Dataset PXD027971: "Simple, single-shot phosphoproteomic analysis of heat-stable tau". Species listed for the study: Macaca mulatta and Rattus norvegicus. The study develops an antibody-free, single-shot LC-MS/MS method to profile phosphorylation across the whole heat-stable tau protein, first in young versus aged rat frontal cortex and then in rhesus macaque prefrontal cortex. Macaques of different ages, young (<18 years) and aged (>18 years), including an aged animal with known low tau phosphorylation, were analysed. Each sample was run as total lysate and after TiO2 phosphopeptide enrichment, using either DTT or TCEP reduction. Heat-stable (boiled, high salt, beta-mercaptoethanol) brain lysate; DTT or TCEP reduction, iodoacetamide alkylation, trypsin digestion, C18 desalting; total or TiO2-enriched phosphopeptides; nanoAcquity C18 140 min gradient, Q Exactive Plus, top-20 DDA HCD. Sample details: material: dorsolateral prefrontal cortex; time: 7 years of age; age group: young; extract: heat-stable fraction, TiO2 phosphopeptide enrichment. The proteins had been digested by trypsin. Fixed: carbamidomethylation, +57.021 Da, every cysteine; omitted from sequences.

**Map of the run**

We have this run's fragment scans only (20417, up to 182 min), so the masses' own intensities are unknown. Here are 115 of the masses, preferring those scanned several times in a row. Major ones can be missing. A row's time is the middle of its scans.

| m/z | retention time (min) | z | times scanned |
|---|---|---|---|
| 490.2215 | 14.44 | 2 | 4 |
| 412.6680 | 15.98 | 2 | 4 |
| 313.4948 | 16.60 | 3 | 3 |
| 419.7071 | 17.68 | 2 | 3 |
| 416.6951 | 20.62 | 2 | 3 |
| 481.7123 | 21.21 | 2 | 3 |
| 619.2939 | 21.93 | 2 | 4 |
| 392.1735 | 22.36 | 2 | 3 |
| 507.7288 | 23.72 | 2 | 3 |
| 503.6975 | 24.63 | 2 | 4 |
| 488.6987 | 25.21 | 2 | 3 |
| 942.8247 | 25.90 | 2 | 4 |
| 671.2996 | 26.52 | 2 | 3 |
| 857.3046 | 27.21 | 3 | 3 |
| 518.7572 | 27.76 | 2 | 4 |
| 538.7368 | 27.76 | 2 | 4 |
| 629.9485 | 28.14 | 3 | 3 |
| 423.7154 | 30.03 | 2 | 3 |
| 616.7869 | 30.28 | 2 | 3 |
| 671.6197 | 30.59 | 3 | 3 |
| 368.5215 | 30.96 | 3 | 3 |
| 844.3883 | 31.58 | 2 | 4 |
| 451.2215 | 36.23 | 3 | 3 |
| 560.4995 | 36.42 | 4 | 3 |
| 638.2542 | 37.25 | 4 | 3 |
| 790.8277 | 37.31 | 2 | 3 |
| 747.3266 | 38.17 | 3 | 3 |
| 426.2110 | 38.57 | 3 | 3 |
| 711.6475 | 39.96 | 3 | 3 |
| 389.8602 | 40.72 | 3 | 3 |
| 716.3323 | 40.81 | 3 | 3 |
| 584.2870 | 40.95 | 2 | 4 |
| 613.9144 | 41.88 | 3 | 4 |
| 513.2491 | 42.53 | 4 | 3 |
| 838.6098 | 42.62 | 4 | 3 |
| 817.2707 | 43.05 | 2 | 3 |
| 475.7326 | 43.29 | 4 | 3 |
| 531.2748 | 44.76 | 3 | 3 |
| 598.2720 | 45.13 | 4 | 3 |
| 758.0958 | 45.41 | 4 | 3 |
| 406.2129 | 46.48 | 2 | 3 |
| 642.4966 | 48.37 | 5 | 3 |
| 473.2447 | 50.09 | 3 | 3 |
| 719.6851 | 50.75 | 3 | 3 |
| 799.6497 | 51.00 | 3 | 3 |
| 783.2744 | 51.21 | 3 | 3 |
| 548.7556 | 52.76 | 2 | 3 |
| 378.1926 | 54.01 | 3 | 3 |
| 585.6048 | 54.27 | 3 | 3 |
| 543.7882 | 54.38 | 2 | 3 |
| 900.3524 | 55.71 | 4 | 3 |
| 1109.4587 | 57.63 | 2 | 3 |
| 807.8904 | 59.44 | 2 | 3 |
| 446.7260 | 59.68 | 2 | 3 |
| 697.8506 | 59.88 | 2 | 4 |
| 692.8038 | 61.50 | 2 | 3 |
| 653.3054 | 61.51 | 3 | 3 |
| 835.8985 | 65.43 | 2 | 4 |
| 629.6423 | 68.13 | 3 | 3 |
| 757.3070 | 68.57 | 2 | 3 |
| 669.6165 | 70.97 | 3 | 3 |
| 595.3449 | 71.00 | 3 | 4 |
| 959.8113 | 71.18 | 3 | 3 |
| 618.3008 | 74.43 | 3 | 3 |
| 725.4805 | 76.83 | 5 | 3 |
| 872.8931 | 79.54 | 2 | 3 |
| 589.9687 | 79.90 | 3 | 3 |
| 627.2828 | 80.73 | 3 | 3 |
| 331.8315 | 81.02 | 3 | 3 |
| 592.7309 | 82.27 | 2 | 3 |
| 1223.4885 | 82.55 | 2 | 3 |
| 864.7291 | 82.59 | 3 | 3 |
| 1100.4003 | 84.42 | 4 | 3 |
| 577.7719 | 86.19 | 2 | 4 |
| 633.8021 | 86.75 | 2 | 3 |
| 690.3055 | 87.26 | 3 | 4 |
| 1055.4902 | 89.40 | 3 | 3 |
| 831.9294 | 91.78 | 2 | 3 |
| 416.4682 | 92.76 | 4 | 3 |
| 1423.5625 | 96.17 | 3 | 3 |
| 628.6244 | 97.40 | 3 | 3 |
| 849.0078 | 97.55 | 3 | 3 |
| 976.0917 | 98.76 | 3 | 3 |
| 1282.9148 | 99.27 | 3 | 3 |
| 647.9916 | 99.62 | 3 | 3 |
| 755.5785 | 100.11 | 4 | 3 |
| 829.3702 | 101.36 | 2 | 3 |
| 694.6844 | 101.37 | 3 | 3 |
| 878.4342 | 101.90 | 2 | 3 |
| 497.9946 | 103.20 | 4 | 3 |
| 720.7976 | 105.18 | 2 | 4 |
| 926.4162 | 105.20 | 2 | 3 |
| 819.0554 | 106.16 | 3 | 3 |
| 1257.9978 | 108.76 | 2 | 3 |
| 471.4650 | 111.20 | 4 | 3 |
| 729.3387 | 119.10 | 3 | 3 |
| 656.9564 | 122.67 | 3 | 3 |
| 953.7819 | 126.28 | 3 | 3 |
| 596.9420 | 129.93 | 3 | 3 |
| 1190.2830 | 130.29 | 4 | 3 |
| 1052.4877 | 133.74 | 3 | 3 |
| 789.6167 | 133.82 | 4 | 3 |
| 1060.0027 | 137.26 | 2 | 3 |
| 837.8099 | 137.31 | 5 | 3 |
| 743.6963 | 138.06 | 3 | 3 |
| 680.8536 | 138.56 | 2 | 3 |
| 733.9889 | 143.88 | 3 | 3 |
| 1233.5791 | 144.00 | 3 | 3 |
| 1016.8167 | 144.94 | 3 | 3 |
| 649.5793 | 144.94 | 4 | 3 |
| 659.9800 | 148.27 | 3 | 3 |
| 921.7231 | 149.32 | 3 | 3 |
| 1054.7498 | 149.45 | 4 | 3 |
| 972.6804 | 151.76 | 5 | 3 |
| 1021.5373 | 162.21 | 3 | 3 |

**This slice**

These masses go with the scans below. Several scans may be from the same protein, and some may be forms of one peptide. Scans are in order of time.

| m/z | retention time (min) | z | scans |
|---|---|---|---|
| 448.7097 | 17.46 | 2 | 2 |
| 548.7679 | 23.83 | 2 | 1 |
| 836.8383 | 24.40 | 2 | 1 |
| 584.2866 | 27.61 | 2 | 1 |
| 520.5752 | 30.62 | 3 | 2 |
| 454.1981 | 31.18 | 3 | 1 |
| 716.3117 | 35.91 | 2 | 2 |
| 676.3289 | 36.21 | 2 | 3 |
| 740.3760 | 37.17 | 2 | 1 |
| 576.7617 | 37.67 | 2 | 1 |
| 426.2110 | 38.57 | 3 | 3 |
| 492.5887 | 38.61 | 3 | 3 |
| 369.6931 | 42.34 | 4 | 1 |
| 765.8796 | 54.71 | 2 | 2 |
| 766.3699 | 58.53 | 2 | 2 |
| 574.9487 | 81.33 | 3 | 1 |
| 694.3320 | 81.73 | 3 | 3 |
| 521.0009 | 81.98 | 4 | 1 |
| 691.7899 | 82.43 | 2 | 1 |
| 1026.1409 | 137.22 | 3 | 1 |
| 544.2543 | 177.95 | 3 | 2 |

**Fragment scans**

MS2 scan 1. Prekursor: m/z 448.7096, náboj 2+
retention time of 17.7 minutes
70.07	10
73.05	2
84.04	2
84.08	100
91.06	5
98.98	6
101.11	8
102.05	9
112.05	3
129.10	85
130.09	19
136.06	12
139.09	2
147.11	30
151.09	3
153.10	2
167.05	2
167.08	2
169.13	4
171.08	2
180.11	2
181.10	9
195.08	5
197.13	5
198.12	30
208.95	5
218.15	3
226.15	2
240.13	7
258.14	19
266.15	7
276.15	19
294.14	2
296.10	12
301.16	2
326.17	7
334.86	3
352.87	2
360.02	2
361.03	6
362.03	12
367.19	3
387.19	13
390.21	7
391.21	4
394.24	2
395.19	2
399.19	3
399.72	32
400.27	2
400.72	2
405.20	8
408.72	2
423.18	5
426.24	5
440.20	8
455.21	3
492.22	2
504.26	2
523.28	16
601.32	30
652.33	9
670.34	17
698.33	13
Rank 1: KS(ph)PVEEK
Confidence: firm, 99%
Alternative assignments: none found
From: Neurofilament medium polypeptide (NEFM, F6XT64)
Annotation: 84.08 (immonium K-NH3), 129.10 (y1-H2O+), 399.72 (parent-H3PO4++), 198.12 (b2-H3PO4+), 601.32 (y5+), 147.11 (y1+), 258.14 (y2-H2O+), 130.09 (y1-NH3+), 276.15 (y2+), 670.34 (y6-H3PO4+), 523.28 (b5-H3PO4+), 387.19 (y3-H2O+), 296.10 (b2+), 70.07 (immonium P), 102.05 (immonium E), 652.33 (b6-H3PO4+), 405.20 (y3+), 101.11 (a1+), 440.20 (parent-NH3++), 326.17 (int(PVE)), 197.13 (int(PV)), 169.13 (int(PV-CO)), 455.21 (int(PVEE)), 84.04 (immonium E-H2O), 504.26 (y4+), 492.22 (b4+), 394.24 (b4-H3PO4+), 301.16 (y5++)

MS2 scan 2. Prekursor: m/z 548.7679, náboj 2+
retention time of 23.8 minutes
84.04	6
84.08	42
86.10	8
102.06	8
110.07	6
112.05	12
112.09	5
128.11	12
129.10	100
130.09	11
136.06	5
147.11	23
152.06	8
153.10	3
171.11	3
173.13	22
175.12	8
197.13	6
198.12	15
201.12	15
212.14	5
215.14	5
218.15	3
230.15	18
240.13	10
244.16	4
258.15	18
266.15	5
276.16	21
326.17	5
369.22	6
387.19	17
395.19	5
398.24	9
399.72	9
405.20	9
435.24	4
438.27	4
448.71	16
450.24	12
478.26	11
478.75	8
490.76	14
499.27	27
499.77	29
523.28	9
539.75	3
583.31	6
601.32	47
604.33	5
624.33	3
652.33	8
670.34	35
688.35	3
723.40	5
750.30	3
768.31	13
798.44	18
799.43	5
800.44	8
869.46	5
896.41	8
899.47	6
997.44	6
Relative to scan 1, the neutral mass is about 200.12 Da heavier. Recurring here: scan 1's y1+, y2+, y3+ and y5+.
Rank 1: VTKS(ph)PVEEK
Confidence: firm, 99%
Alternative assignments: none found
From: Neurofilament medium polypeptide (NEFM, F6XT64)
Annotation: 129.10 (y1-H2O+), 601.32 (y5+), 84.08 (immonium K-NH3), 670.34 (y6-H3PO4+), 147.11 (y1+), 173.13 (a2+), 276.16 (y2+), 258.15 (y2-H2O+), 798.44 (y7-H3PO4+), 230.15 (int(TK)), 387.19 (y3-H2O+), 448.71 (y7++), 201.12 (b2+), 768.31 (y6+), 450.24 (y8-H3PO4++), 130.09 (y1-NH3+), 398.24 (b4-H3PO4+), 405.20 (y3+), 399.72 (y7-H3PO4++), 102.06 (immonium E), 896.41 (y7+), 583.31 (y5-H2O+), 899.47 (y8-H3PO4+), 197.13 (int(PV)), 84.04 (immonium E-H2O), 212.14 (int(TK-H2O)), 723.40 (b7-H3PO4+), 326.17 (int(PVE)), 750.30 (y6-H2O+)

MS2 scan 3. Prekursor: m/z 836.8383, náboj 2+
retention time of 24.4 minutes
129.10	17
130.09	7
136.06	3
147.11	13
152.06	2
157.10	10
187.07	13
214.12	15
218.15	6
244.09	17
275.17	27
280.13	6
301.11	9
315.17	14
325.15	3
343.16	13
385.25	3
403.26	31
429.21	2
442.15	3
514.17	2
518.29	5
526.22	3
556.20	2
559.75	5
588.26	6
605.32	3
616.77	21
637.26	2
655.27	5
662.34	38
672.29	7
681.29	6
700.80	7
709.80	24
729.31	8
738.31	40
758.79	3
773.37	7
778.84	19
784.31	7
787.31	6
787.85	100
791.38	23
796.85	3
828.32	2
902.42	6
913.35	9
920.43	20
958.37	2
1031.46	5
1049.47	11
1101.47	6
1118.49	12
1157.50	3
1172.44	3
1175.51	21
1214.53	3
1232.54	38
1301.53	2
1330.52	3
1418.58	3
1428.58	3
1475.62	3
Rank 1: VGGEGGS(ph)EEEGSDKGAK
Confidence: firm, 99%
Alternative assignments: none found
From: Neurofilament medium polypeptide (NEFM, F6XT64)
Annotation: 787.85 (parent-H3PO4++), 738.31 (y16-H3PO4++), 662.34 (y7+), 1232.54 (y13-H3PO4+), 403.26 (y4+), 275.17 (y3+), 709.80 (y15-H3PO4++), 791.38 (y8+), 1175.51 (y12-H3PO4+), 616.77 (y13-H3PO4++), 920.43 (y9+), 129.10 (a2+), 244.09 (int(GGE)), 214.12 (b3+), 315.17 (a4+), 187.07 (int(GE)), 147.11 (y1+), 343.16 (b4+), 1118.49 (y11-H3PO4+), 1049.47 (y10+), 157.10 (b2+), 913.35 (b10-H3PO4+), 301.11 (int(GGEG)), 784.31 (b9-H3PO4+), 130.09 (y1-NH3+), 773.37 (y8-H2O+), 588.26 (y12-H3PO4++), 681.29 (y14-H3PO4++), 787.31 (y16++), 218.15 (y2+), 902.42 (y9-H2O+), 518.29 (y5+), 655.27 (b8-H3PO4+), 1031.46 (y10-H2O+), 559.75 (y11-H3PO4++), 605.32 (y6+), 526.22 (b7-H3PO4+), 1475.62 (y16-H3PO4+), 1330.52 (y13+), 325.15 (b4-H2O+), 385.25 (y4-H2O+), 1428.58 (b16-H3PO4+), 758.79 (y15++), 1172.44 (b13-H3PO4+), 637.26 (y12++), 828.32 (parent-NH3++)

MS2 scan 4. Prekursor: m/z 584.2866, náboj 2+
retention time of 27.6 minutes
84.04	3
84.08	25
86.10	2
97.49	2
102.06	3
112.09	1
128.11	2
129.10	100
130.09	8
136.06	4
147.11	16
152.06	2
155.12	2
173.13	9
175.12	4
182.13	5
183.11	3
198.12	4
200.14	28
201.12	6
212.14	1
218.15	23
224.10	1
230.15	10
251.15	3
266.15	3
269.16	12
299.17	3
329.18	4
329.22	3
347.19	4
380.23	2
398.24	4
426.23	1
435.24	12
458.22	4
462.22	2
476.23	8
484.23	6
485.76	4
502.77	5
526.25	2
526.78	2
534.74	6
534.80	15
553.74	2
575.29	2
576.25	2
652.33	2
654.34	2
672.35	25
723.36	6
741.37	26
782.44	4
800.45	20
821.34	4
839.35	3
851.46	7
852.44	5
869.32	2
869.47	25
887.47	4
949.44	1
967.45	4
Rank 1: VTKS(ph)PVEEAK
Confidence: firm, 99%
Alternative assignments: none found
From: Neurofilament medium polypeptide (NEFM, F6XT64)
Annotation: 129.10 (y1-H2O+), 200.14 (y2-H2O+), 741.37 (y7-H3PO4+), 869.47 (y8-H3PO4+), 672.35 (y6+), 84.08 (immonium K-NH3), 218.15 (y2+), 147.11 (y1+), 435.24 (y8-H3PO4++), 230.15 (int(TK)), 173.13 (a2+), 476.23 (y4+), 130.09 (y1-NH3+), 484.23 (y8++), 201.12 (b2+), 852.44 (b8-H3PO4+), 347.19 (y3+), 458.22 (y4-H2O+), 967.45 (y8+), 329.18 (y3-H2O+), 485.76 (y9-H3PO4++), 821.34 (y7-H2O+), 398.24 (b4-H3PO4+), 329.22 (b3+), 84.04 (immonium E-H2O), 839.35 (y7+), 183.11 (b2-H2O+), 102.06 (immonium E), 654.34 (y6-H2O+), 212.14 (int(TK-H2O)), 949.44 (y8-H2O+)

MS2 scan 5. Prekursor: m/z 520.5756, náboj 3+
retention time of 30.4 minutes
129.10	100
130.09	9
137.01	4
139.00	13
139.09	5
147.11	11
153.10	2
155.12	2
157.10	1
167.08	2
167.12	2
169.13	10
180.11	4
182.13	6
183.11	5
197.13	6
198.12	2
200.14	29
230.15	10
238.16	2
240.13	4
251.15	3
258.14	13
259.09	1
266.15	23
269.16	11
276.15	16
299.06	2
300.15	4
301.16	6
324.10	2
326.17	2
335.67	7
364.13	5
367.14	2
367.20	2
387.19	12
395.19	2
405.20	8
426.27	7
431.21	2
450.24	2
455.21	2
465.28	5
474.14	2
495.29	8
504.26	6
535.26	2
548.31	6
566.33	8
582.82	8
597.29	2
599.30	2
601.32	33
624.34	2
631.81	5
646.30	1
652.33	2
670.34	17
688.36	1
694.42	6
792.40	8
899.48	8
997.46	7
Compared with scan 2, this peptide measures about 463.18 Da heavier. Recurring here: that scan's y1+, y2+, y3+ and y5+.
Rank 1: AKS(ph)PVTKS(ph)PVEEK
Confidence: firm, 99%
Alternative assignments: none found
From: Neurofilament medium polypeptide (NEFM, F6XT64)
Annotation: 129.10 (y1-H2O+), 601.32 (y5+), 200.14 (b2+), 670.34 (y6-H3PO4+), 276.15 (y2+), 258.14 (y2-H2O+), 387.19 (y3-H2O+), 147.11 (y1+), 269.16 (b3-H3PO4+), 230.15 (int(TK)), 169.13 (int(PV-CO)), 130.09 (y1-NH3+), 899.48 (y8-H3PO4+), 566.33 (b6-H3PO4+), 405.20 (y3+), 792.40 (b7+), 335.67 (y6-H3PO4++), 426.27 (int(PVTK)), 997.46 (y8+), 548.31 (y10-H3PO4++), 504.26 (y4+), 197.13 (int(PV)), 694.42 (b7-H3PO4+), 301.16 (y5++), 182.13 (b2-H2O+), 465.28 (b5-H3PO4+), 364.13 (int(S(ph)PV)), 183.11 (b2-NH3+), 631.81 (y11-H3PO4++), 326.17 (int(PVE)), 367.14 (b3+), 597.29 (y10++), 450.24 (y8-H3PO4++), 455.21 (int(PVEE)), 431.21 (b8-H3PO4++), 259.09 (int(EE)), 646.30 (b6-H2O+)

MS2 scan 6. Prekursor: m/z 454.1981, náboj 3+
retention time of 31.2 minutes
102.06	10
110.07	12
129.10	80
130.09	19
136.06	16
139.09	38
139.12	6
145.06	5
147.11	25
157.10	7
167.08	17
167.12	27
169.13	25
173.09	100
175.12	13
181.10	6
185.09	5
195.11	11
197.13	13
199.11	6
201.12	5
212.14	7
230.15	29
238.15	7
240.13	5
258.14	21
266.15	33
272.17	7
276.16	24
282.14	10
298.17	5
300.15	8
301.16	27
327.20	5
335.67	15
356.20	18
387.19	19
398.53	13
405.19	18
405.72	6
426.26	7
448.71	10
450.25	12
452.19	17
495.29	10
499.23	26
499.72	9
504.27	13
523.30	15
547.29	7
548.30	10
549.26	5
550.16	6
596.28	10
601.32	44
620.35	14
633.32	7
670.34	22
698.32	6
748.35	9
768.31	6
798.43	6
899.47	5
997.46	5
Against scan 5, the neutral mass is about 199.13 Da lighter. The peaks in common include scan 5's y1+, y2+, y3+, y4+, y5+, y5++ and y8+.
Rank 1: S(ph)PVTKS(ph)PVEEK
Confidence: firm, 99%
Alternative assignments: none found
From: Neurofilament medium polypeptide (NEFM, F6XT64)
Annotation: 129.10 (y1-H2O+), 601.32 (y5+), 266.15 (b3-H3PO4+), 301.16 (y5++), 499.23 (y8++), 147.11 (y1+), 276.16 (y2+), 670.34 (y6-H3PO4+), 258.14 (y2-H2O+), 387.19 (y3-H2O+), 130.09 (y1-NH3+), 405.19 (y3+), 167.08 (b2-H3PO4+), 335.67 (y6-H3PO4++), 398.53 (y10+++), 504.27 (y4+), 450.25 (y8-H3PO4++), 102.06 (immonium E), 495.29 (b5-H3PO4+), 448.71 (y7++), 548.30 (y10-H3PO4++), 768.31 (y6+), 798.43 (y7-H3PO4+), 997.46 (y8+), 899.47 (y8-H3PO4+), 298.17 (int(PVT))

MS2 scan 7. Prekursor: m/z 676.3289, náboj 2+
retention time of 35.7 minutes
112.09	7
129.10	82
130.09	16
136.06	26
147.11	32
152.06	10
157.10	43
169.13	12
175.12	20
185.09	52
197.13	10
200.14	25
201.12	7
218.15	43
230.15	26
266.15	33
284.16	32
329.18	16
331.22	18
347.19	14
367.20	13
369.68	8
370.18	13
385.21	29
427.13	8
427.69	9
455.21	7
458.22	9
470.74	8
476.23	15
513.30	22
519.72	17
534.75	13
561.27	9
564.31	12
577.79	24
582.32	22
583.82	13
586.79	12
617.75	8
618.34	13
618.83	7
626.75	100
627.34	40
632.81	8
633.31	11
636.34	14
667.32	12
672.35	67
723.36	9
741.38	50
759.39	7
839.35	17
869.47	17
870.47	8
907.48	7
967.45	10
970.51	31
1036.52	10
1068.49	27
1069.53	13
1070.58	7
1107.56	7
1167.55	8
Relative to scan 4, this peptide measures about 184.08 Da heavier. The peaks in common include that scan's y1+, y2+, y3+, y4+, y6+, y7+ and y8+. Moved by the same mass: that scan's b2+ to 385.21 (b4+ here), b3+ to 513.30 (b5+ here).
Rank 1: SPVTKS(ph)PVEEAK
Confidence: firm, 99%
Alternative assignments: none found
From: Neurofilament medium polypeptide (NEFM, F6XT64)
Annotation: 129.10 (y1-H2O+), 672.35 (y6+), 185.09 (b2+), 741.38 (y7-H3PO4+), 218.15 (y2+), 157.10 (a2+), 627.34 (parent-H3PO4++), 266.15 (b3-H2O+), 284.16 (b3+), 147.11 (y1+), 970.51 (y9-H3PO4+), 385.21 (b4+), 1068.49 (y9+), 230.15 (int(TK)), 200.14 (y2-H2O+), 513.30 (b5+), 582.32 (b6-H3PO4+), 839.35 (y7+), 869.47 (y8-H3PO4+), 329.18 (y3-H2O+), 130.09 (y1-NH3+), 476.23 (y4+), 347.19 (y3+), 534.75 (y9++), 583.82 (y11-H3PO4++), 367.20 (b4-H2O+), 667.32 (parent-H2O++), 169.13 (int(PV-CO)), 633.31 (y11++ isotope), 967.45 (y8+), 1036.52 (b10-H3PO4+), 197.13 (int(PV)), 458.22 (y4-H2O+), 632.81 (y11++), 201.12 (y2-NH3+), 1107.56 (b11-H3PO4+), 907.48 (b9-H3PO4+), 455.21 (int(PVEE))

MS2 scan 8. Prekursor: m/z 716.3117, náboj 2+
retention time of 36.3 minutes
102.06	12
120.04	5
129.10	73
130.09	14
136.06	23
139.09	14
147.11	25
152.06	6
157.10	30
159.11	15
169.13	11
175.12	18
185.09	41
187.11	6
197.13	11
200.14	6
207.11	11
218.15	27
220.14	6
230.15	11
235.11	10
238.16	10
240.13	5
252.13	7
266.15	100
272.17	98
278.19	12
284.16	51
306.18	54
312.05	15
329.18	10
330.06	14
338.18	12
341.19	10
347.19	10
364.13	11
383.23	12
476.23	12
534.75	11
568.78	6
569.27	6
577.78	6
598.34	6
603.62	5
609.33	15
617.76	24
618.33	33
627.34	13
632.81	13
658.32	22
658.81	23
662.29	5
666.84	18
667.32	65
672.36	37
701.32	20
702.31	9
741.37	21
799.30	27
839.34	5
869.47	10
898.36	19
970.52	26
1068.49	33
Against scan 7, the neutral mass is about 79.97 Da heavier. Shared peaks include scan 7's y1+, y2+, y3+, y4+, y6+, y9+, y9++ and y11++. Moved by the same mass: scan 7's b3+ to 364.13.
Rank 1: S(ph)PVTKS(ph)PVEEAK
Confidence: firm, 99%
Alternative assignments: none found
From: Neurofilament medium polypeptide (NEFM, F6XT64)
Annotation: 266.15 (b3-H3PO4+), 129.10 (y1-H2O+), 667.32 (parent-H3PO4++), 672.36 (y6+), 1068.49 (y9+), 218.15 (y2+), 970.52 (y9-H3PO4+), 147.11 (y1+), 741.37 (y7-H3PO4+), 130.09 (y1-NH3+), 632.81 (y11++), 102.06 (immonium E), 476.23 (y4+), 534.75 (y9++), 364.13 (b3+), 329.18 (y3-H2O+), 869.47 (y8-H3PO4+), 347.19 (y3+), 200.14 (y2-H2O+), 662.29 (b6-H3PO4+)

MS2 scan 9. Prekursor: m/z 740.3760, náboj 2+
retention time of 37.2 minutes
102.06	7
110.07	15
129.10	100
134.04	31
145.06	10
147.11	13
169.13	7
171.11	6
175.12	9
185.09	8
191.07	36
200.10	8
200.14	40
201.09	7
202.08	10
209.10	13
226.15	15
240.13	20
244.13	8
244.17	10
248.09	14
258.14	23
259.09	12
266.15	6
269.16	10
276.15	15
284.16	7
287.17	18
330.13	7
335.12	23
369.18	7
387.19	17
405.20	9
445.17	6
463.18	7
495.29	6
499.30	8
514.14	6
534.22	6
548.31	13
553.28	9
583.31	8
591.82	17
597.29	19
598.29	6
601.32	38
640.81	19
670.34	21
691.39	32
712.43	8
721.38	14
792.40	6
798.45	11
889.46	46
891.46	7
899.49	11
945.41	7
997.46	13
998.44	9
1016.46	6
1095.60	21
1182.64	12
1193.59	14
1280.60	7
Against scan 5, this peptide measures about 79.97 Da lighter. The peaks in common include that scan's b2+, y1+, y2+, y3+, y5+, y8+ and y10++. Moved by the same mass: that scan's b3+ to 287.17, b7+ to 712.43.
Rank 1: AKSPVTKS(ph)PVEEK
Confidence: firm, 98%
Alternative assignments: none found
From: Neurofilament medium polypeptide (NEFM, F6XT64)
Annotation: 129.10 (y1-H2O+), 200.14 (b2+), 601.32 (y5+), 691.39 (parent-H3PO4++), 258.14 (y2-H2O+), 670.34 (y6-H3PO4+), 1095.60 (y10-H3PO4+), 597.29 (y10++), 640.81 (y11++), 287.17 (b3+), 591.82 (y11-H3PO4++), 387.19 (y3-H2O+), 276.15 (y2+), 1193.59 (y10+), 548.31 (y10-H3PO4++), 997.46 (y8+), 147.11 (y1+), 1182.64 (y11-H3PO4+), 259.09 (int(EE)), 899.49 (y8-H3PO4+), 269.16 (b3-H2O+), 405.20 (y3+), 712.43 (b7+), 185.09 (int(SP)), 583.31 (y5-H2O+), 284.16 (b6-NH3++), 102.06 (immonium E), 1280.60 (y11+)

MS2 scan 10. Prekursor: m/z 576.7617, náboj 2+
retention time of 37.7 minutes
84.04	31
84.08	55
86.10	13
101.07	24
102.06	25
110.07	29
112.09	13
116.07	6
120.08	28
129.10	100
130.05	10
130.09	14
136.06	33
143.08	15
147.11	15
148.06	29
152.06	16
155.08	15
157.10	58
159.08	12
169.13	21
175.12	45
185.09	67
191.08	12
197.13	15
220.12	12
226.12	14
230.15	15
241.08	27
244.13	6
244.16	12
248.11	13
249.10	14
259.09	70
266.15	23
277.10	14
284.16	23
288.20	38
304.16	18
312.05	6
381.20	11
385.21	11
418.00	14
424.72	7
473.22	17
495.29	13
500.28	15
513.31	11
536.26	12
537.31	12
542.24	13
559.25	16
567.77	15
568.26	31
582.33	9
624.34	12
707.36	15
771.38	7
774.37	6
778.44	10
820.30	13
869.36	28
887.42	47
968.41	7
Against scan 7, the neutral mass is about 199.13 Da lighter. Shared peaks include that scan's b2+, b3+, b4+ and b5+. Moved by the same mass: scan 7's y3+ to 148.06 (y1+ here), y4+ to 277.10 (y2+ here), y6+ to 473.22 (y4+ here), y9+ to 869.36 (y7+ here).
Rank 1: SPVTKS(ph)PVEE
Confidence: firm, 98%
Alternative assignments: none found
From: Neurofilament medium polypeptide (NEFM, F6XT64)
Annotation: 259.09 (y2-H2O+), 185.09 (b2+), 157.10 (a2+), 84.08 (immonium K-NH3), 84.04 (immonium E-H2O), 148.06 (y1+), 869.36 (y7+), 102.06 (immonium E), 266.15 (b3-H2O+), 284.16 (b3+), 473.22 (y4+), 277.10 (y2+), 542.24 (y5-H3PO4+), 495.29 (b5-H2O+), 385.21 (b4+), 513.31 (b5+), 778.44 (b8-H3PO4+), 130.05 (y1-H2O+), 582.33 (b6-H3PO4+), 771.38 (y7-H3PO4+)

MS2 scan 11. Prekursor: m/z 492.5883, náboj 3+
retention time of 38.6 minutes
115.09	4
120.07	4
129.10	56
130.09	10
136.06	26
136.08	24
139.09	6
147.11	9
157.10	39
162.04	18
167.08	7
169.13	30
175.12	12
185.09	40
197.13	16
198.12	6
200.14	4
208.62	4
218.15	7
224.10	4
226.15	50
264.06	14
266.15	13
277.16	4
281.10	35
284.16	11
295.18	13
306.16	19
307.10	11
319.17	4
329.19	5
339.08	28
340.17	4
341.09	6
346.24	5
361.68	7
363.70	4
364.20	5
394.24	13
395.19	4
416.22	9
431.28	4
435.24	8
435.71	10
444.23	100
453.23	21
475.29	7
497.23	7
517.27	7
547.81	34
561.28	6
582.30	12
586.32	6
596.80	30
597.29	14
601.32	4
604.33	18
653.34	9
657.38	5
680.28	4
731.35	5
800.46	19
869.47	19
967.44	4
Rank 1: SPVPKS(ph)PVEEKAK
Confidence: firm, 99%
Alternative assignments: none found
From: Neurofilament medium polypeptide (NEFM, F6XT64)
Annotation: 129.10 (y1-H2O+), 185.09 (b2+), 157.10 (a2+), 547.81 (y10-H3PO4++), 596.80 (y10++), 869.47 (y8-H3PO4+), 800.46 (y7+), 604.33 (y5+), 266.15 (b3-H2O+), 284.16 (b3+), 130.09 (y1-NH3+), 147.11 (y1+), 435.24 (y8-H3PO4++), 218.15 (y2+), 167.08 (b2-H2O+), 475.29 (y4+), 586.32 (y5-H2O+), 346.24 (y3+), 967.44 (y8+), 200.14 (y2-H2O+)

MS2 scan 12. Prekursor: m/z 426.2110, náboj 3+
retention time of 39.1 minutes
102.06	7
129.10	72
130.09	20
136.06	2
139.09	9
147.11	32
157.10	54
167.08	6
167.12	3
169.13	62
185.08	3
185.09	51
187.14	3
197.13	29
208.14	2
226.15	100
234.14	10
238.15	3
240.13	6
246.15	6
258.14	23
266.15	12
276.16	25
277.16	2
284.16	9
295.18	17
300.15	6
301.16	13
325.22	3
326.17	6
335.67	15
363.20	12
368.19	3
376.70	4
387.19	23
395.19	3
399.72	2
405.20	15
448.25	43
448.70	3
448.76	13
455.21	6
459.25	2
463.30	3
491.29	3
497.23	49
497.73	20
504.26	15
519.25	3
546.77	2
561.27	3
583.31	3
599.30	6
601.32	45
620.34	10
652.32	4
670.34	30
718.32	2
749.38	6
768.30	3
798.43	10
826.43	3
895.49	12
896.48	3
Against scan 11, this peptide measures about 199.13 Da lighter. Recurring here: scan 11's b2+, b3+ and y1+. Moved by the same mass, divided by the ion's charge: that scan's y4+ to 276.16 (y2+ here), y5+ to 405.20 (y3+ here), y7+ to 601.32 (y5+ here), y10++ to 497.23 (y8++ here).
Rank 1: SPVPKS(ph)PVEEK
Confidence: firm, 99%
Alternative assignments: none found
From: Neurofilament medium polypeptide (NEFM, F6XT64)
Annotation: 226.15 (int(PK)), 129.10 (y1-H2O+), 169.13 (int(PV-CO)), 157.10 (a2+), 185.09 (b2+), 497.23 (y8++), 601.32 (y5+), 448.25 (y8-H3PO4++), 147.11 (y1+), 670.34 (y6-H3PO4+), 197.13 (int(PV)), 276.16 (y2+), 258.14 (y2-H2O+), 387.19 (b7++), 130.09 (y1-NH3+), 335.67 (y6-H3PO4++), 504.26 (y4+), 405.20 (y3+), 301.16 (y5++), 363.20 (b4-H2O+), 895.49 (y8-H3PO4+), 266.15 (b3-H2O+), 798.43 (y7-H3PO4+), 284.16 (b3+), 102.06 (immonium E), 167.08 (b2-H2O+), 246.15 (b5-H2O++), 326.17 (int(PVE)), 455.21 (int(PVEE)), 325.22 (int(VPK)), 583.31 (y5-H2O+), 491.29 (b5-H2O+), 399.72 (y7-H3PO4++), 718.32 (int(PKS(ph)PVE)), 546.77 (y9++)

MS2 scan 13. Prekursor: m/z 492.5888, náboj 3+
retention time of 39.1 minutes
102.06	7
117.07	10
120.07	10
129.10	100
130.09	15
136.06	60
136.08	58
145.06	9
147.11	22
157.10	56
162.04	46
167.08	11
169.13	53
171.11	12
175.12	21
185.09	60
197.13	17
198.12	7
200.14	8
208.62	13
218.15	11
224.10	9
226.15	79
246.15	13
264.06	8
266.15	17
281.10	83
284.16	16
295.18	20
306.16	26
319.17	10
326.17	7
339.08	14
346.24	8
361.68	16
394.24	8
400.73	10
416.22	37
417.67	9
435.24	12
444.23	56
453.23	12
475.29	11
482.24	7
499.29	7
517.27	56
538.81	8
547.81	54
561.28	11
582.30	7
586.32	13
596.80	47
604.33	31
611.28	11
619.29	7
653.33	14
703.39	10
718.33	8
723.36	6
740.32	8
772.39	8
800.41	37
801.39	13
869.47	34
The same precursor as scan 11. Recurring here: scan 11's b2+, b3+, y1+, y2+, y3+, y4+, y5+ and y10++.
Rank 1: SPVPKS(ph)PVEEKAK
Confidence: firm, 99%
Alternative assignments: none found
From: Neurofilament medium polypeptide (NEFM, F6XT64)
Annotation: 129.10 (y1-H2O+), 185.09 (b2+), 157.10 (a2+), 547.81 (y10-H3PO4++), 596.80 (y10++), 869.47 (y8-H3PO4+), 604.33 (y5+), 147.11 (y1+), 266.15 (b3-H2O+), 284.16 (b3+), 130.09 (y1-NH3+), 586.32 (y5-H2O+), 246.15 (b5-H2O++), 435.24 (y8-H3PO4++), 218.15 (y2+), 167.08 (b2-H2O+), 475.29 (y4+), 400.73 (y7++), 346.24 (y3+), 200.14 (y2-H2O+), 102.06 (immonium E), 326.17 (int(PVE)), 499.29 (y9-H3PO4++)

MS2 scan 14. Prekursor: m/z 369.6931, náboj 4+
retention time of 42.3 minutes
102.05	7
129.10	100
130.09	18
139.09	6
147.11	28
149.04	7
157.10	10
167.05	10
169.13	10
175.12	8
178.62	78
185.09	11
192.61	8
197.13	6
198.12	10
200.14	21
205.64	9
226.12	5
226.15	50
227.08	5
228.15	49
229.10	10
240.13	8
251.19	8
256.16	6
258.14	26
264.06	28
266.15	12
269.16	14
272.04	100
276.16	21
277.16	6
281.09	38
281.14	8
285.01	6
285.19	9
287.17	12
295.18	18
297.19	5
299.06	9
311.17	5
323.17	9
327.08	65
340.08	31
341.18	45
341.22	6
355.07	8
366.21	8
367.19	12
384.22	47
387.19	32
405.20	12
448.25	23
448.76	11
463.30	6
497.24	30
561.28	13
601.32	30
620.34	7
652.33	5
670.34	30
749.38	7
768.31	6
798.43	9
Against scan 12, the neutral mass is about 199.13 Da heavier. Recurring here: that scan's y1+, y2+, y3+, y5+ and y8++. Moved by the same mass: that scan's b2+ to 384.22 (b4+ here).
Rank 1: AKSPVPKS(ph)PVEEK
Confidence: firm, 99%
Alternative assignments: none found
From: Neurofilament medium polypeptide (NEFM, F6XT64)
Annotation: 129.10 (y1-H2O+), 384.22 (b4+), 387.19 (y3-H2O+), 601.32 (y5+), 497.24 (y8++), 670.34 (y6-H3PO4+), 147.11 (y1+), 258.14 (y2-H2O+), 448.25 (y8-H3PO4++), 276.16 (y2+), 200.14 (b2+), 130.09 (y1-NH3+), 269.16 (b3-H2O+), 405.20 (y3+), 367.19 (b4-NH3+), 287.17 (b3+), 798.43 (y7-H3PO4+), 366.21 (b4-H2O+), 192.61 (b4++), 102.05 (immonium E), 768.31 (y6+)

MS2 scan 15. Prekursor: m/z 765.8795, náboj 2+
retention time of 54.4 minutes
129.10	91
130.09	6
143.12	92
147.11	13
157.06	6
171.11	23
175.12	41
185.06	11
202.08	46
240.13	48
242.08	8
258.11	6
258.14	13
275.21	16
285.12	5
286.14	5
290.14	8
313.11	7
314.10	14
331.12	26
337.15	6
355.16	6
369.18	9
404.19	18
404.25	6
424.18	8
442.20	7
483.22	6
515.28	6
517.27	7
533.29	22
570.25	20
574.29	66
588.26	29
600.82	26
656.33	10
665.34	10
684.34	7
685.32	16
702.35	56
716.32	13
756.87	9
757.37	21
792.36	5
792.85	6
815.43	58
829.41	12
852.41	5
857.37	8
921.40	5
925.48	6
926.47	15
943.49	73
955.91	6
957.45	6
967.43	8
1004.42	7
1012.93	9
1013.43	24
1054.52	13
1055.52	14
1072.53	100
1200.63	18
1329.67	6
Rank 1: SNEKEQLQGLNDR
Confidence: firm, 99%
Alternative assignments: none found
From: Neurofilament medium polypeptide (NEFM, F6XT64)
Annotation: 1072.53 (y9+), 143.12 (int(GL-CO)), 943.49 (y8+), 574.29 (y5+), 815.43 (y7+), 702.35 (y6+), 240.13 (int(EK-H2O)), 202.08 (b2+), 175.12 (y1+), 588.26 (b5+), 331.12 (b3+), 600.82 (y10++), 171.11 (int(GL)), 757.37 (parent-NH3++), 570.25 (b5-H2O+), 1200.63 (y10+), 404.19 (y3+), 685.32 (y6-NH3+), 926.47 (y8-NH3+), 1055.52 (y9-H2O+ isotope), 314.10 (b3-NH3+), 716.32 (b6+), 258.14 (int(EK)), 1054.52 (y9-H2O+), 829.41 (b7+), 185.06 (b2-NH3+), 656.33 (y11-H2O++), 665.34 (y11++), 756.87 (parent-H2O++), 290.14 (y2+), 517.27 (y4+), 313.11 (b3-H2O+), 684.34 (y6-H2O+), 1329.67 (y11+), 925.48 (y8-H2O+), 258.11 (int(EQ))

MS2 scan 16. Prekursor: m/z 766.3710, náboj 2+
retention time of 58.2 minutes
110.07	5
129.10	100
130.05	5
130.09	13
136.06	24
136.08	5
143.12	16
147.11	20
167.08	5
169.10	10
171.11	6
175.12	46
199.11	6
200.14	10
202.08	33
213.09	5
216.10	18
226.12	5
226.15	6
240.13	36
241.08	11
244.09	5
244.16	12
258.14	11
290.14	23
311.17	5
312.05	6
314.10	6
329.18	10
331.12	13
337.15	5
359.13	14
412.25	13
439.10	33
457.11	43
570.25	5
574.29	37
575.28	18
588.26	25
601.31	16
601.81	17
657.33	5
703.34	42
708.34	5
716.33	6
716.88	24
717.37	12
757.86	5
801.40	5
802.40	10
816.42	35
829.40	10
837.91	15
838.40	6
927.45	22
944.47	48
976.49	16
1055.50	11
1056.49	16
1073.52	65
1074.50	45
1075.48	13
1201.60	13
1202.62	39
Against scan 15, the neutral mass is about 0.98 Da heavier. The peaks in common include scan 15's b2+, b3+, b5+, b6+, b7+, y1+, y2+ and y5+. Shifted by that mass: that scan's y6+ to 703.34, y7+ to 816.42, y8+ to 944.47, y9+ to 1073.52, y10+ to 1201.60.
Rank 1: SNEKEQLQ(deam)GLNDR
Confidence: fair, 75%
Alternative assignments: SNEKEQLQGLN(deam)DR [speculative, 25%]
Localization is not certain.
From: Neurofilament medium polypeptide (NEFM, F6XT64)
Annotation for the leading candidate: 1073.52 (y9+), 944.47 (y8+), 175.12 (y1+), 703.34 (y6+), 574.29 (y5+), 240.13 (int(EK-H2O)), 816.42 (y7+), 202.08 (b2+), 588.26 (b5+), 290.14 (y2+), 927.45 (y8-NH3+), 216.10 (int(NE-CO)), 601.81 (y10++ isotope), 143.12 (int(GL-CO)), 601.31 (y10++), 1056.49 (y9-NH3+), 1201.60 (y10+), 331.12 (b3+), 258.14 (int(EK)), 1055.50 (y9-H2O+), 829.40 (b7+), 716.33 (b6+), 314.10 (b3-NH3+), 171.11 (int(GL)), 757.86 (parent-NH3++), 244.09 (int(NE)), 570.25 (b5-H2O+), 801.40 (a7+), 657.33 (y11-NH3++)

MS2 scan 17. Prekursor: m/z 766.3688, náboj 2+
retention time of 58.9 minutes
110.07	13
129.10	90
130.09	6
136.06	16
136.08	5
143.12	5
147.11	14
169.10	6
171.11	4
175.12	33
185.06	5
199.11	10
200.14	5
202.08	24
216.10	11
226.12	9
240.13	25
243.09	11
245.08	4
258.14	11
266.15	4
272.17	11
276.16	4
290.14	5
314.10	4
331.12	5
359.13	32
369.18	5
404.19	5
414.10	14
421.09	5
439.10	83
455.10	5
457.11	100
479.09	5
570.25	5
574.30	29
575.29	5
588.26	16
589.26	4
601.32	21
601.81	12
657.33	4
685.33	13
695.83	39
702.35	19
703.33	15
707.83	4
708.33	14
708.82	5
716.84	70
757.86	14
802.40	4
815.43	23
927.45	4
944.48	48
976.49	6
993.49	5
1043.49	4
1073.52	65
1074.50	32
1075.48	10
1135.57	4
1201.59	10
Relative to scan 15, the neutral mass is about 0.98 Da heavier. Shared peaks include that scan's b3+, b5+, y1+, y2+, y3+, y5+, y6+ and y7+. Shifted by that mass, divided by the ion's charge: scan 15's y8+ to 944.48, y9+ to 1073.52, y10+ to 1201.59, y10++ to 601.32.
Rank 1: SNEKEQ(deam)LQGLNDR
Confidence: good, 85%
Alternative assignments: SNEKEQLQ(deam)GLNDR [speculative, 15%]
Localization is not certain.
From: Neurofilament medium polypeptide (NEFM, F6XT64)
Annotation for the leading candidate: 1073.52 (y9+), 944.48 (y8+), 175.12 (y1+), 574.30 (y5+), 202.08 (b2+), 815.43 (y7+), 601.32 (y10++), 702.35 (y6+), 588.26 (b5+), 757.86 (parent-NH3++), 685.33 (y6-NH3+), 1201.59 (y10+), 185.06 (b2-NH3+), 331.12 (b3+), 404.19 (y3+), 570.25 (b5-H2O+), 290.14 (y2+), 927.45 (y8-NH3+), 314.10 (b3-NH3+), 657.33 (y11-NH3++)

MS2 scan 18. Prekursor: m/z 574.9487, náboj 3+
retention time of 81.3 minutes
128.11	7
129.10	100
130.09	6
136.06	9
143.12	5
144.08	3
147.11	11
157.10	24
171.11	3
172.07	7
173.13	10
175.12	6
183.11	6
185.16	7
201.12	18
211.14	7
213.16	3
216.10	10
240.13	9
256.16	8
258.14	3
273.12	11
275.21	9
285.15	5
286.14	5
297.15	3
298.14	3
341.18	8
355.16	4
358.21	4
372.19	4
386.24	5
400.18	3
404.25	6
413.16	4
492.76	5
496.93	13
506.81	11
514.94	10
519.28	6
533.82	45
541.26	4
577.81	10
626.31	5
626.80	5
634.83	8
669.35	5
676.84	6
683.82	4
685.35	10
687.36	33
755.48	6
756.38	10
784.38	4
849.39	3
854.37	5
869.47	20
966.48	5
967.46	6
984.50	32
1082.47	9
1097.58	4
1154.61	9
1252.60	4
Rank 1: GVVTNGLDLS(ph)PADEKK
Confidence: firm, 99%
Alternative assignments: none found
From: Neurofilament medium polypeptide (NEFM, F6XT64)
Annotation: 129.10 (a2+), 687.36 (y6+), 984.50 (y9-H3PO4+), 157.10 (b2+), 869.47 (b9+), 201.12 (int(VT)), 147.11 (y1+), 273.12 (int(TNG)), 756.38 (b8+), 173.13 (int(VT-CO)), 685.35 (y13-H3PO4++), 577.81 (y11-H3PO4++), 216.10 (int(TN)), 240.13 (int(EK-H2O)), 275.21 (y2+), 1154.61 (y11-H3PO4+), 1082.47 (y9+), 256.16 (b3+), 634.83 (y12-H3PO4++), 172.07 (int(NG)), 967.46 (y8+), 183.11 (int(VT-H2O)), 404.25 (y3+), 130.09 (y1-NH3+), 519.28 (y4+), 143.12 (int(GL-CO)), 854.37 (y7+), 669.35 (y6-H2O+), 492.76 (y9-H3PO4++), 626.80 (y11++), 285.15 (int(NGL)), 286.14 (int(GLD)), 386.24 (y3-H2O+), 372.19 (int(VTNG)), 1097.58 (y10-H3PO4+), 413.16 (int(PADE)), 683.82 (y12++), 541.26 (int(PADEK)), 1252.60 (y11+), 400.18 (int(NGLD)), 171.11 (int(GL)), 258.14 (int(EK)), 144.08 (int(NG-CO))

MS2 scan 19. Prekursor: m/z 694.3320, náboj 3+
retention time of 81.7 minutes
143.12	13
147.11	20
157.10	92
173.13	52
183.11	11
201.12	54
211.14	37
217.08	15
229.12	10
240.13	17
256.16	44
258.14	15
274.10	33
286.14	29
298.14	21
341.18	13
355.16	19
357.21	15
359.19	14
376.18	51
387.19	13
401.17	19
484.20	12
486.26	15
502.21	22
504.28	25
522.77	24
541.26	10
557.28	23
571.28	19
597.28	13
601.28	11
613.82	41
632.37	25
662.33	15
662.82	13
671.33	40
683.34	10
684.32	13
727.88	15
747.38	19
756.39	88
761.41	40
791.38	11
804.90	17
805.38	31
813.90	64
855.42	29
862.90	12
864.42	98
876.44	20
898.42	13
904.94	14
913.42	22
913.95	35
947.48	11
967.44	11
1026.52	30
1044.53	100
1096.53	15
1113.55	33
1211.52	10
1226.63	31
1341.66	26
Compared with scan 18, the neutral mass is about 358.15 Da heavier. Recurring here: scan 18's b2+, b3+ and y1+. Moved by the same mass, divided by the ion's charge: scan 18's y12++ to 862.90 (y16++ here).
Rank 1: GVVTN(deam)GLDLS(ph)PADEKKGGDK
Confidence: good, 90%
Alternative assignments: none found
From: Neurofilament medium polypeptide (NEFM, F6XT64)
Annotation: 1044.53 (y10+), 864.42 (y17-H3PO4++), 157.10 (b2+), 756.39 (y15-H3PO4++), 813.90 (y16-H3PO4++), 201.12 (int(VT)), 173.13 (int(VT-CO)), 376.18 (y4+), 256.16 (b3+), 613.82 (y12-H3PO4++), 671.33 (y13-H3PO4++), 761.41 (y7+), 913.95 (y18-H3PO4++), 1113.55 (y11-H3PO4+), 274.10 (int(TN(deam)G)), 805.38 (y15++), 1226.63 (y12-H3PO4+), 1026.52 (y10-H2O+), 286.14 (int(N(deam)GL)), 1341.66 (y13-H3PO4+), 632.37 (y6+), 504.28 (y5+), 522.77 (y10++), 557.28 (y11-H3PO4++), 913.42 (y17++), 147.11 (y1+), 876.44 (y8+), 401.17 (int(N(deam)GLD)), 240.13 (int(EK-H2O)), 258.14 (int(EK)), 727.88 (y14-H3PO4++), 217.08 (int(TN(deam))), 357.21 (b4+), 387.19 (int(TN(deam)GL)), 862.90 (y16++), 947.48 (y9+), 183.11 (int(VT-H2O)), 229.12 (int(LD)), 1211.52 (y11+), 541.26 (int(PADEK))

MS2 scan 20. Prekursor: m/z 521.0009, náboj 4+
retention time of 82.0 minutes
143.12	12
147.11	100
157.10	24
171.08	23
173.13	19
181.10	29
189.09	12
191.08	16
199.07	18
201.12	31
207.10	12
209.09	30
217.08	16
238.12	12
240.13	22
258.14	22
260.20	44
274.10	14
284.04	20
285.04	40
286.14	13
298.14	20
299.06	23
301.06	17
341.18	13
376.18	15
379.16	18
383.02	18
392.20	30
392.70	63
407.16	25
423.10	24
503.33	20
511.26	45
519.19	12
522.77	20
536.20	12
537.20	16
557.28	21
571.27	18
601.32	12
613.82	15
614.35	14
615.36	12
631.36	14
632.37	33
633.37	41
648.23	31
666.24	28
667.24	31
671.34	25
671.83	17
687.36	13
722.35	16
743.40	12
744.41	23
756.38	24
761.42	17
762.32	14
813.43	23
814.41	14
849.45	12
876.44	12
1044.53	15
The same neutral mass as scan 19, at another charge and at about the same time. The peaks in common include scan 19's b2+, y1+, y4+, y6+, y7+, y8+, y10+ and y10++.
Rank 1: GVVTN(deam)GLDLS(ph)PADEKKGGDK
Confidence: fair, 70%
Alternative assignments: GVVTNGLDLS(ph)PADEKKGGDK via the M+1 peak [speculative, 15%]
The 1 Da shift has two readings: isotope or deamidation.
From: Neurofilament medium polypeptide (NEFM, F6XT64)
Annotation for the leading candidate: 147.11 (y1+), 511.26 (b6-H2O+), 632.37 (y6+), 671.34 (y13-H3PO4++), 756.38 (y15-H3PO4++), 157.10 (b2+), 557.28 (y11-H3PO4++), 522.77 (y10++), 761.42 (y7+), 613.82 (y12-H3PO4++), 1044.53 (y10+), 376.18 (y4+), 274.10 (int(TN(deam)G)), 286.14 (int(N(deam)GL)), 876.44 (y8+), 743.40 (y7-H2O+)

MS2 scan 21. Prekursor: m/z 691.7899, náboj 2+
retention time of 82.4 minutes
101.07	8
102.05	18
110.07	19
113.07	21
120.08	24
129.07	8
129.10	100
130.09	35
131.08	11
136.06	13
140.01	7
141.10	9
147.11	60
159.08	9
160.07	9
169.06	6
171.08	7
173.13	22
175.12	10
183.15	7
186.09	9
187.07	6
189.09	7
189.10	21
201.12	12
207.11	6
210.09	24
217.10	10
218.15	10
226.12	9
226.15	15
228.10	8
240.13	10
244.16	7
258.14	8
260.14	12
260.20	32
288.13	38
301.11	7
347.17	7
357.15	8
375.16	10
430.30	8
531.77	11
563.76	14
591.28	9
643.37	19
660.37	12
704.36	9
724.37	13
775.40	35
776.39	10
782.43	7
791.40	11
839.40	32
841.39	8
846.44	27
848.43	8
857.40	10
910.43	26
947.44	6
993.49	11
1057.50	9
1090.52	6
Rank 1: ASS(ph)FADM(ox)M(ox)GILK
Confidence: firm, 98%
Alternative assignments: none found
From: Mitochondrial fission regulator (EGK_00400, G7MHQ0)
Annotation: 129.10 (y1-H2O+), 147.11 (y1+), 130.09 (y1-NH3+), 775.40 (y7-CH4SO+), 260.20 (y2+), 839.40 (y7+), 846.44 (y8-CH4SO+), 910.43 (y8+), 120.08 (immonium F), 563.76 (y10-H3PO4++), 724.37 (y6+), 660.37 (y6-CH4SO+), 131.08 (a2+), 375.16 (b4-H3PO4+), 1057.50 (y9+), 159.08 (b2+), 228.10 (b3-H3PO4+), 430.30 (y4+)

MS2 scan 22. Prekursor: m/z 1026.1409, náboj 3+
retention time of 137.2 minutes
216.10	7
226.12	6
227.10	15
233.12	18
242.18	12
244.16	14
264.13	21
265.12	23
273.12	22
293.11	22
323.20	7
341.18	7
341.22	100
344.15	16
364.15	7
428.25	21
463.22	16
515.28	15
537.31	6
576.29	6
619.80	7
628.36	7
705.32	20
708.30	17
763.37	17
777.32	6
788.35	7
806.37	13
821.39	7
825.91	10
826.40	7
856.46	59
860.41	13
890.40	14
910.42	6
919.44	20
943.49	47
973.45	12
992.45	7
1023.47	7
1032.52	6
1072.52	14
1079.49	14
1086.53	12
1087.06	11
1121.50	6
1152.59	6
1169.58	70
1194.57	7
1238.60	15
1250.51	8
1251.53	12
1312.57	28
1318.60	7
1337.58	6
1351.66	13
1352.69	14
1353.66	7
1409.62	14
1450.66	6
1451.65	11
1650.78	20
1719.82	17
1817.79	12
Rank 1: ASGQSFEVILKS(ph)PSDLS(ph)PESPMLSSPPK via the M+1 peak
Confidence: good, 95%
Alternative assignments: none found
From: Stathmin (STMN3, F6V0C3)
Annotation: 341.22 (y3+), 1169.58 (y11+), 856.46 (y8+), 943.49 (y9+), 273.12 (int(SGQ)), 428.25 (y4+), 919.44 (b9+), 1650.78 (y16-H3PO4+), 344.15 (b4+), 463.22 (int(SFEV)), 227.10 (int(PE)), 515.28 (y5+), 1238.60 (y12-H3PO4+), 244.16 (y2+), 1072.52 (y10+), 806.37 (b8+), 242.18 (int(LK)), 1817.79 (y17-H3PO4+), 1086.53 (y20-H3PO4++), 973.45 (y18-H3PO4++), 825.91 (y16-H3PO4++), 788.35 (b8-H2O+), 628.36 (y6+), 216.10 (b3+), 364.15 (int(SFE)), 619.80 (y12-H3PO4++), 323.20 (y3-H2O+), 1450.66 (y26-NH3++), 1032.52 (b10+), 576.29 (y11-H2O++)

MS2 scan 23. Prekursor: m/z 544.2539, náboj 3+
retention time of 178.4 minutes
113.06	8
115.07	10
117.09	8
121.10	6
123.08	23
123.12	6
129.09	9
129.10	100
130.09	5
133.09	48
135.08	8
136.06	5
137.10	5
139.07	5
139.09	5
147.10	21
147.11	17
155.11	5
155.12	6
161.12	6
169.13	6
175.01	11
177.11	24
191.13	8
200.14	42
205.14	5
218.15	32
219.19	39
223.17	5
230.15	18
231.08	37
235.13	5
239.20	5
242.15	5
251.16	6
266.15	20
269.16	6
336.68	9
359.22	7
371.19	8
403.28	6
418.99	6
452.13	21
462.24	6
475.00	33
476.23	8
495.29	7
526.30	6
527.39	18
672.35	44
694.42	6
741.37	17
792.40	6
Against scan 8, this peptide measures about 199.13 Da heavier. The peaks in common include scan 8's y1+, y2+, y4+ and y6+.
Rank 1: AKS(ph)PVTKS(ph)PVEEAK
Confidence: good, 85%
Alternative assignments: AKSPVT(ph)KS(ph)PVEEAK [speculative, 10%]
Localization is not certain.
From: Neurofilament medium polypeptide (NEFM, F6XT64)
Annotation for the leading candidate: 129.10 (y1-H2O+), 672.35 (y6+), 200.14 (b2+), 218.15 (y2+), 741.37 (y7-H3PO4+), 147.11 (y1+), 336.68 (y6++), 476.23 (y4+), 371.19 (y7-H3PO4++), 792.40 (b7+), 694.42 (b7-H3PO4+), 269.16 (b3-H3PO4+), 130.09 (y1-NH3+)

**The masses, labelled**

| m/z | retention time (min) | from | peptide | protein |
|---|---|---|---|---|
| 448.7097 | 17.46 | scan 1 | KS(ph)PVEEK | NEFM |
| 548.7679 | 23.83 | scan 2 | VTKS(ph)PVEEK | NEFM |
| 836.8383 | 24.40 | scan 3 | VGGEGGS(ph)EEEGSDKGAK | NEFM |
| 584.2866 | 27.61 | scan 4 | VTKS(ph)PVEEAK | NEFM |
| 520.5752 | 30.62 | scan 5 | AKS(ph)PVTKS(ph)PVEEK | NEFM |
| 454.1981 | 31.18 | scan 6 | S(ph)PVTKS(ph)PVEEK | NEFM |
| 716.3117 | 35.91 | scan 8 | S(ph)PVTKS(ph)PVEEAK | NEFM |
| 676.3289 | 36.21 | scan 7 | SPVTKS(ph)PVEEAK | NEFM |
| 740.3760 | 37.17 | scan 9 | AKSPVTKS(ph)PVEEK | NEFM |
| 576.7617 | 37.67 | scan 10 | SPVTKS(ph)PVEE | NEFM |
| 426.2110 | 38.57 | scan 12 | SPVPKS(ph)PVEEK | NEFM |
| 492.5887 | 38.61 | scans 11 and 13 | SPVPKS(ph)PVEEKAK | NEFM |
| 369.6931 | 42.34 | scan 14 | AKSPVPKS(ph)PVEEK | NEFM |
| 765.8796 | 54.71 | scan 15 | SNEKEQLQGLNDR | NEFM |
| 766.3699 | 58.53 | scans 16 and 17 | SNEKEQ(deam)LQGLNDR (site uncertain) | NEFM |
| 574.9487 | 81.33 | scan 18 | GVVTNGLDLS(ph)PADEKK | NEFM |
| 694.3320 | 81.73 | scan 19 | GVVTN(deam)GLDLS(ph)PADEKKGGDK | NEFM |
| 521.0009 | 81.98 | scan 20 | GVVTN(deam)GLDLS(ph)PADEKKGGDK (uncertain) | NEFM |
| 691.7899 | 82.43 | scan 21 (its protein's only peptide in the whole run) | ASS(ph)FADM(ox)M(ox)GILK | Mitochondrial fission regulator (G7MHQ0) (rests on one peptide) |
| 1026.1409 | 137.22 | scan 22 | ASGQSFEVILKS(ph)PSDLS(ph)PESPMLSSPPK via the M+1 peak | STMN3 |
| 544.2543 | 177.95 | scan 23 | AKS(ph)PVTKS(ph)PVEEAK (site uncertain) | NEFM |

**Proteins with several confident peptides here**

- Scans 1, 2, 3, 4, 5, 6, 7, 8, 9, 10, 11, 12, 13, 14, 15, 16, 17, 18, 19, 20 and 23: 15 peptides of Neurofilament medium polypeptide (NEFM, F6XT64). These scans cover residues 99-111, 616-641, 681-694, 780-796 and 831-850 of its 919 residues.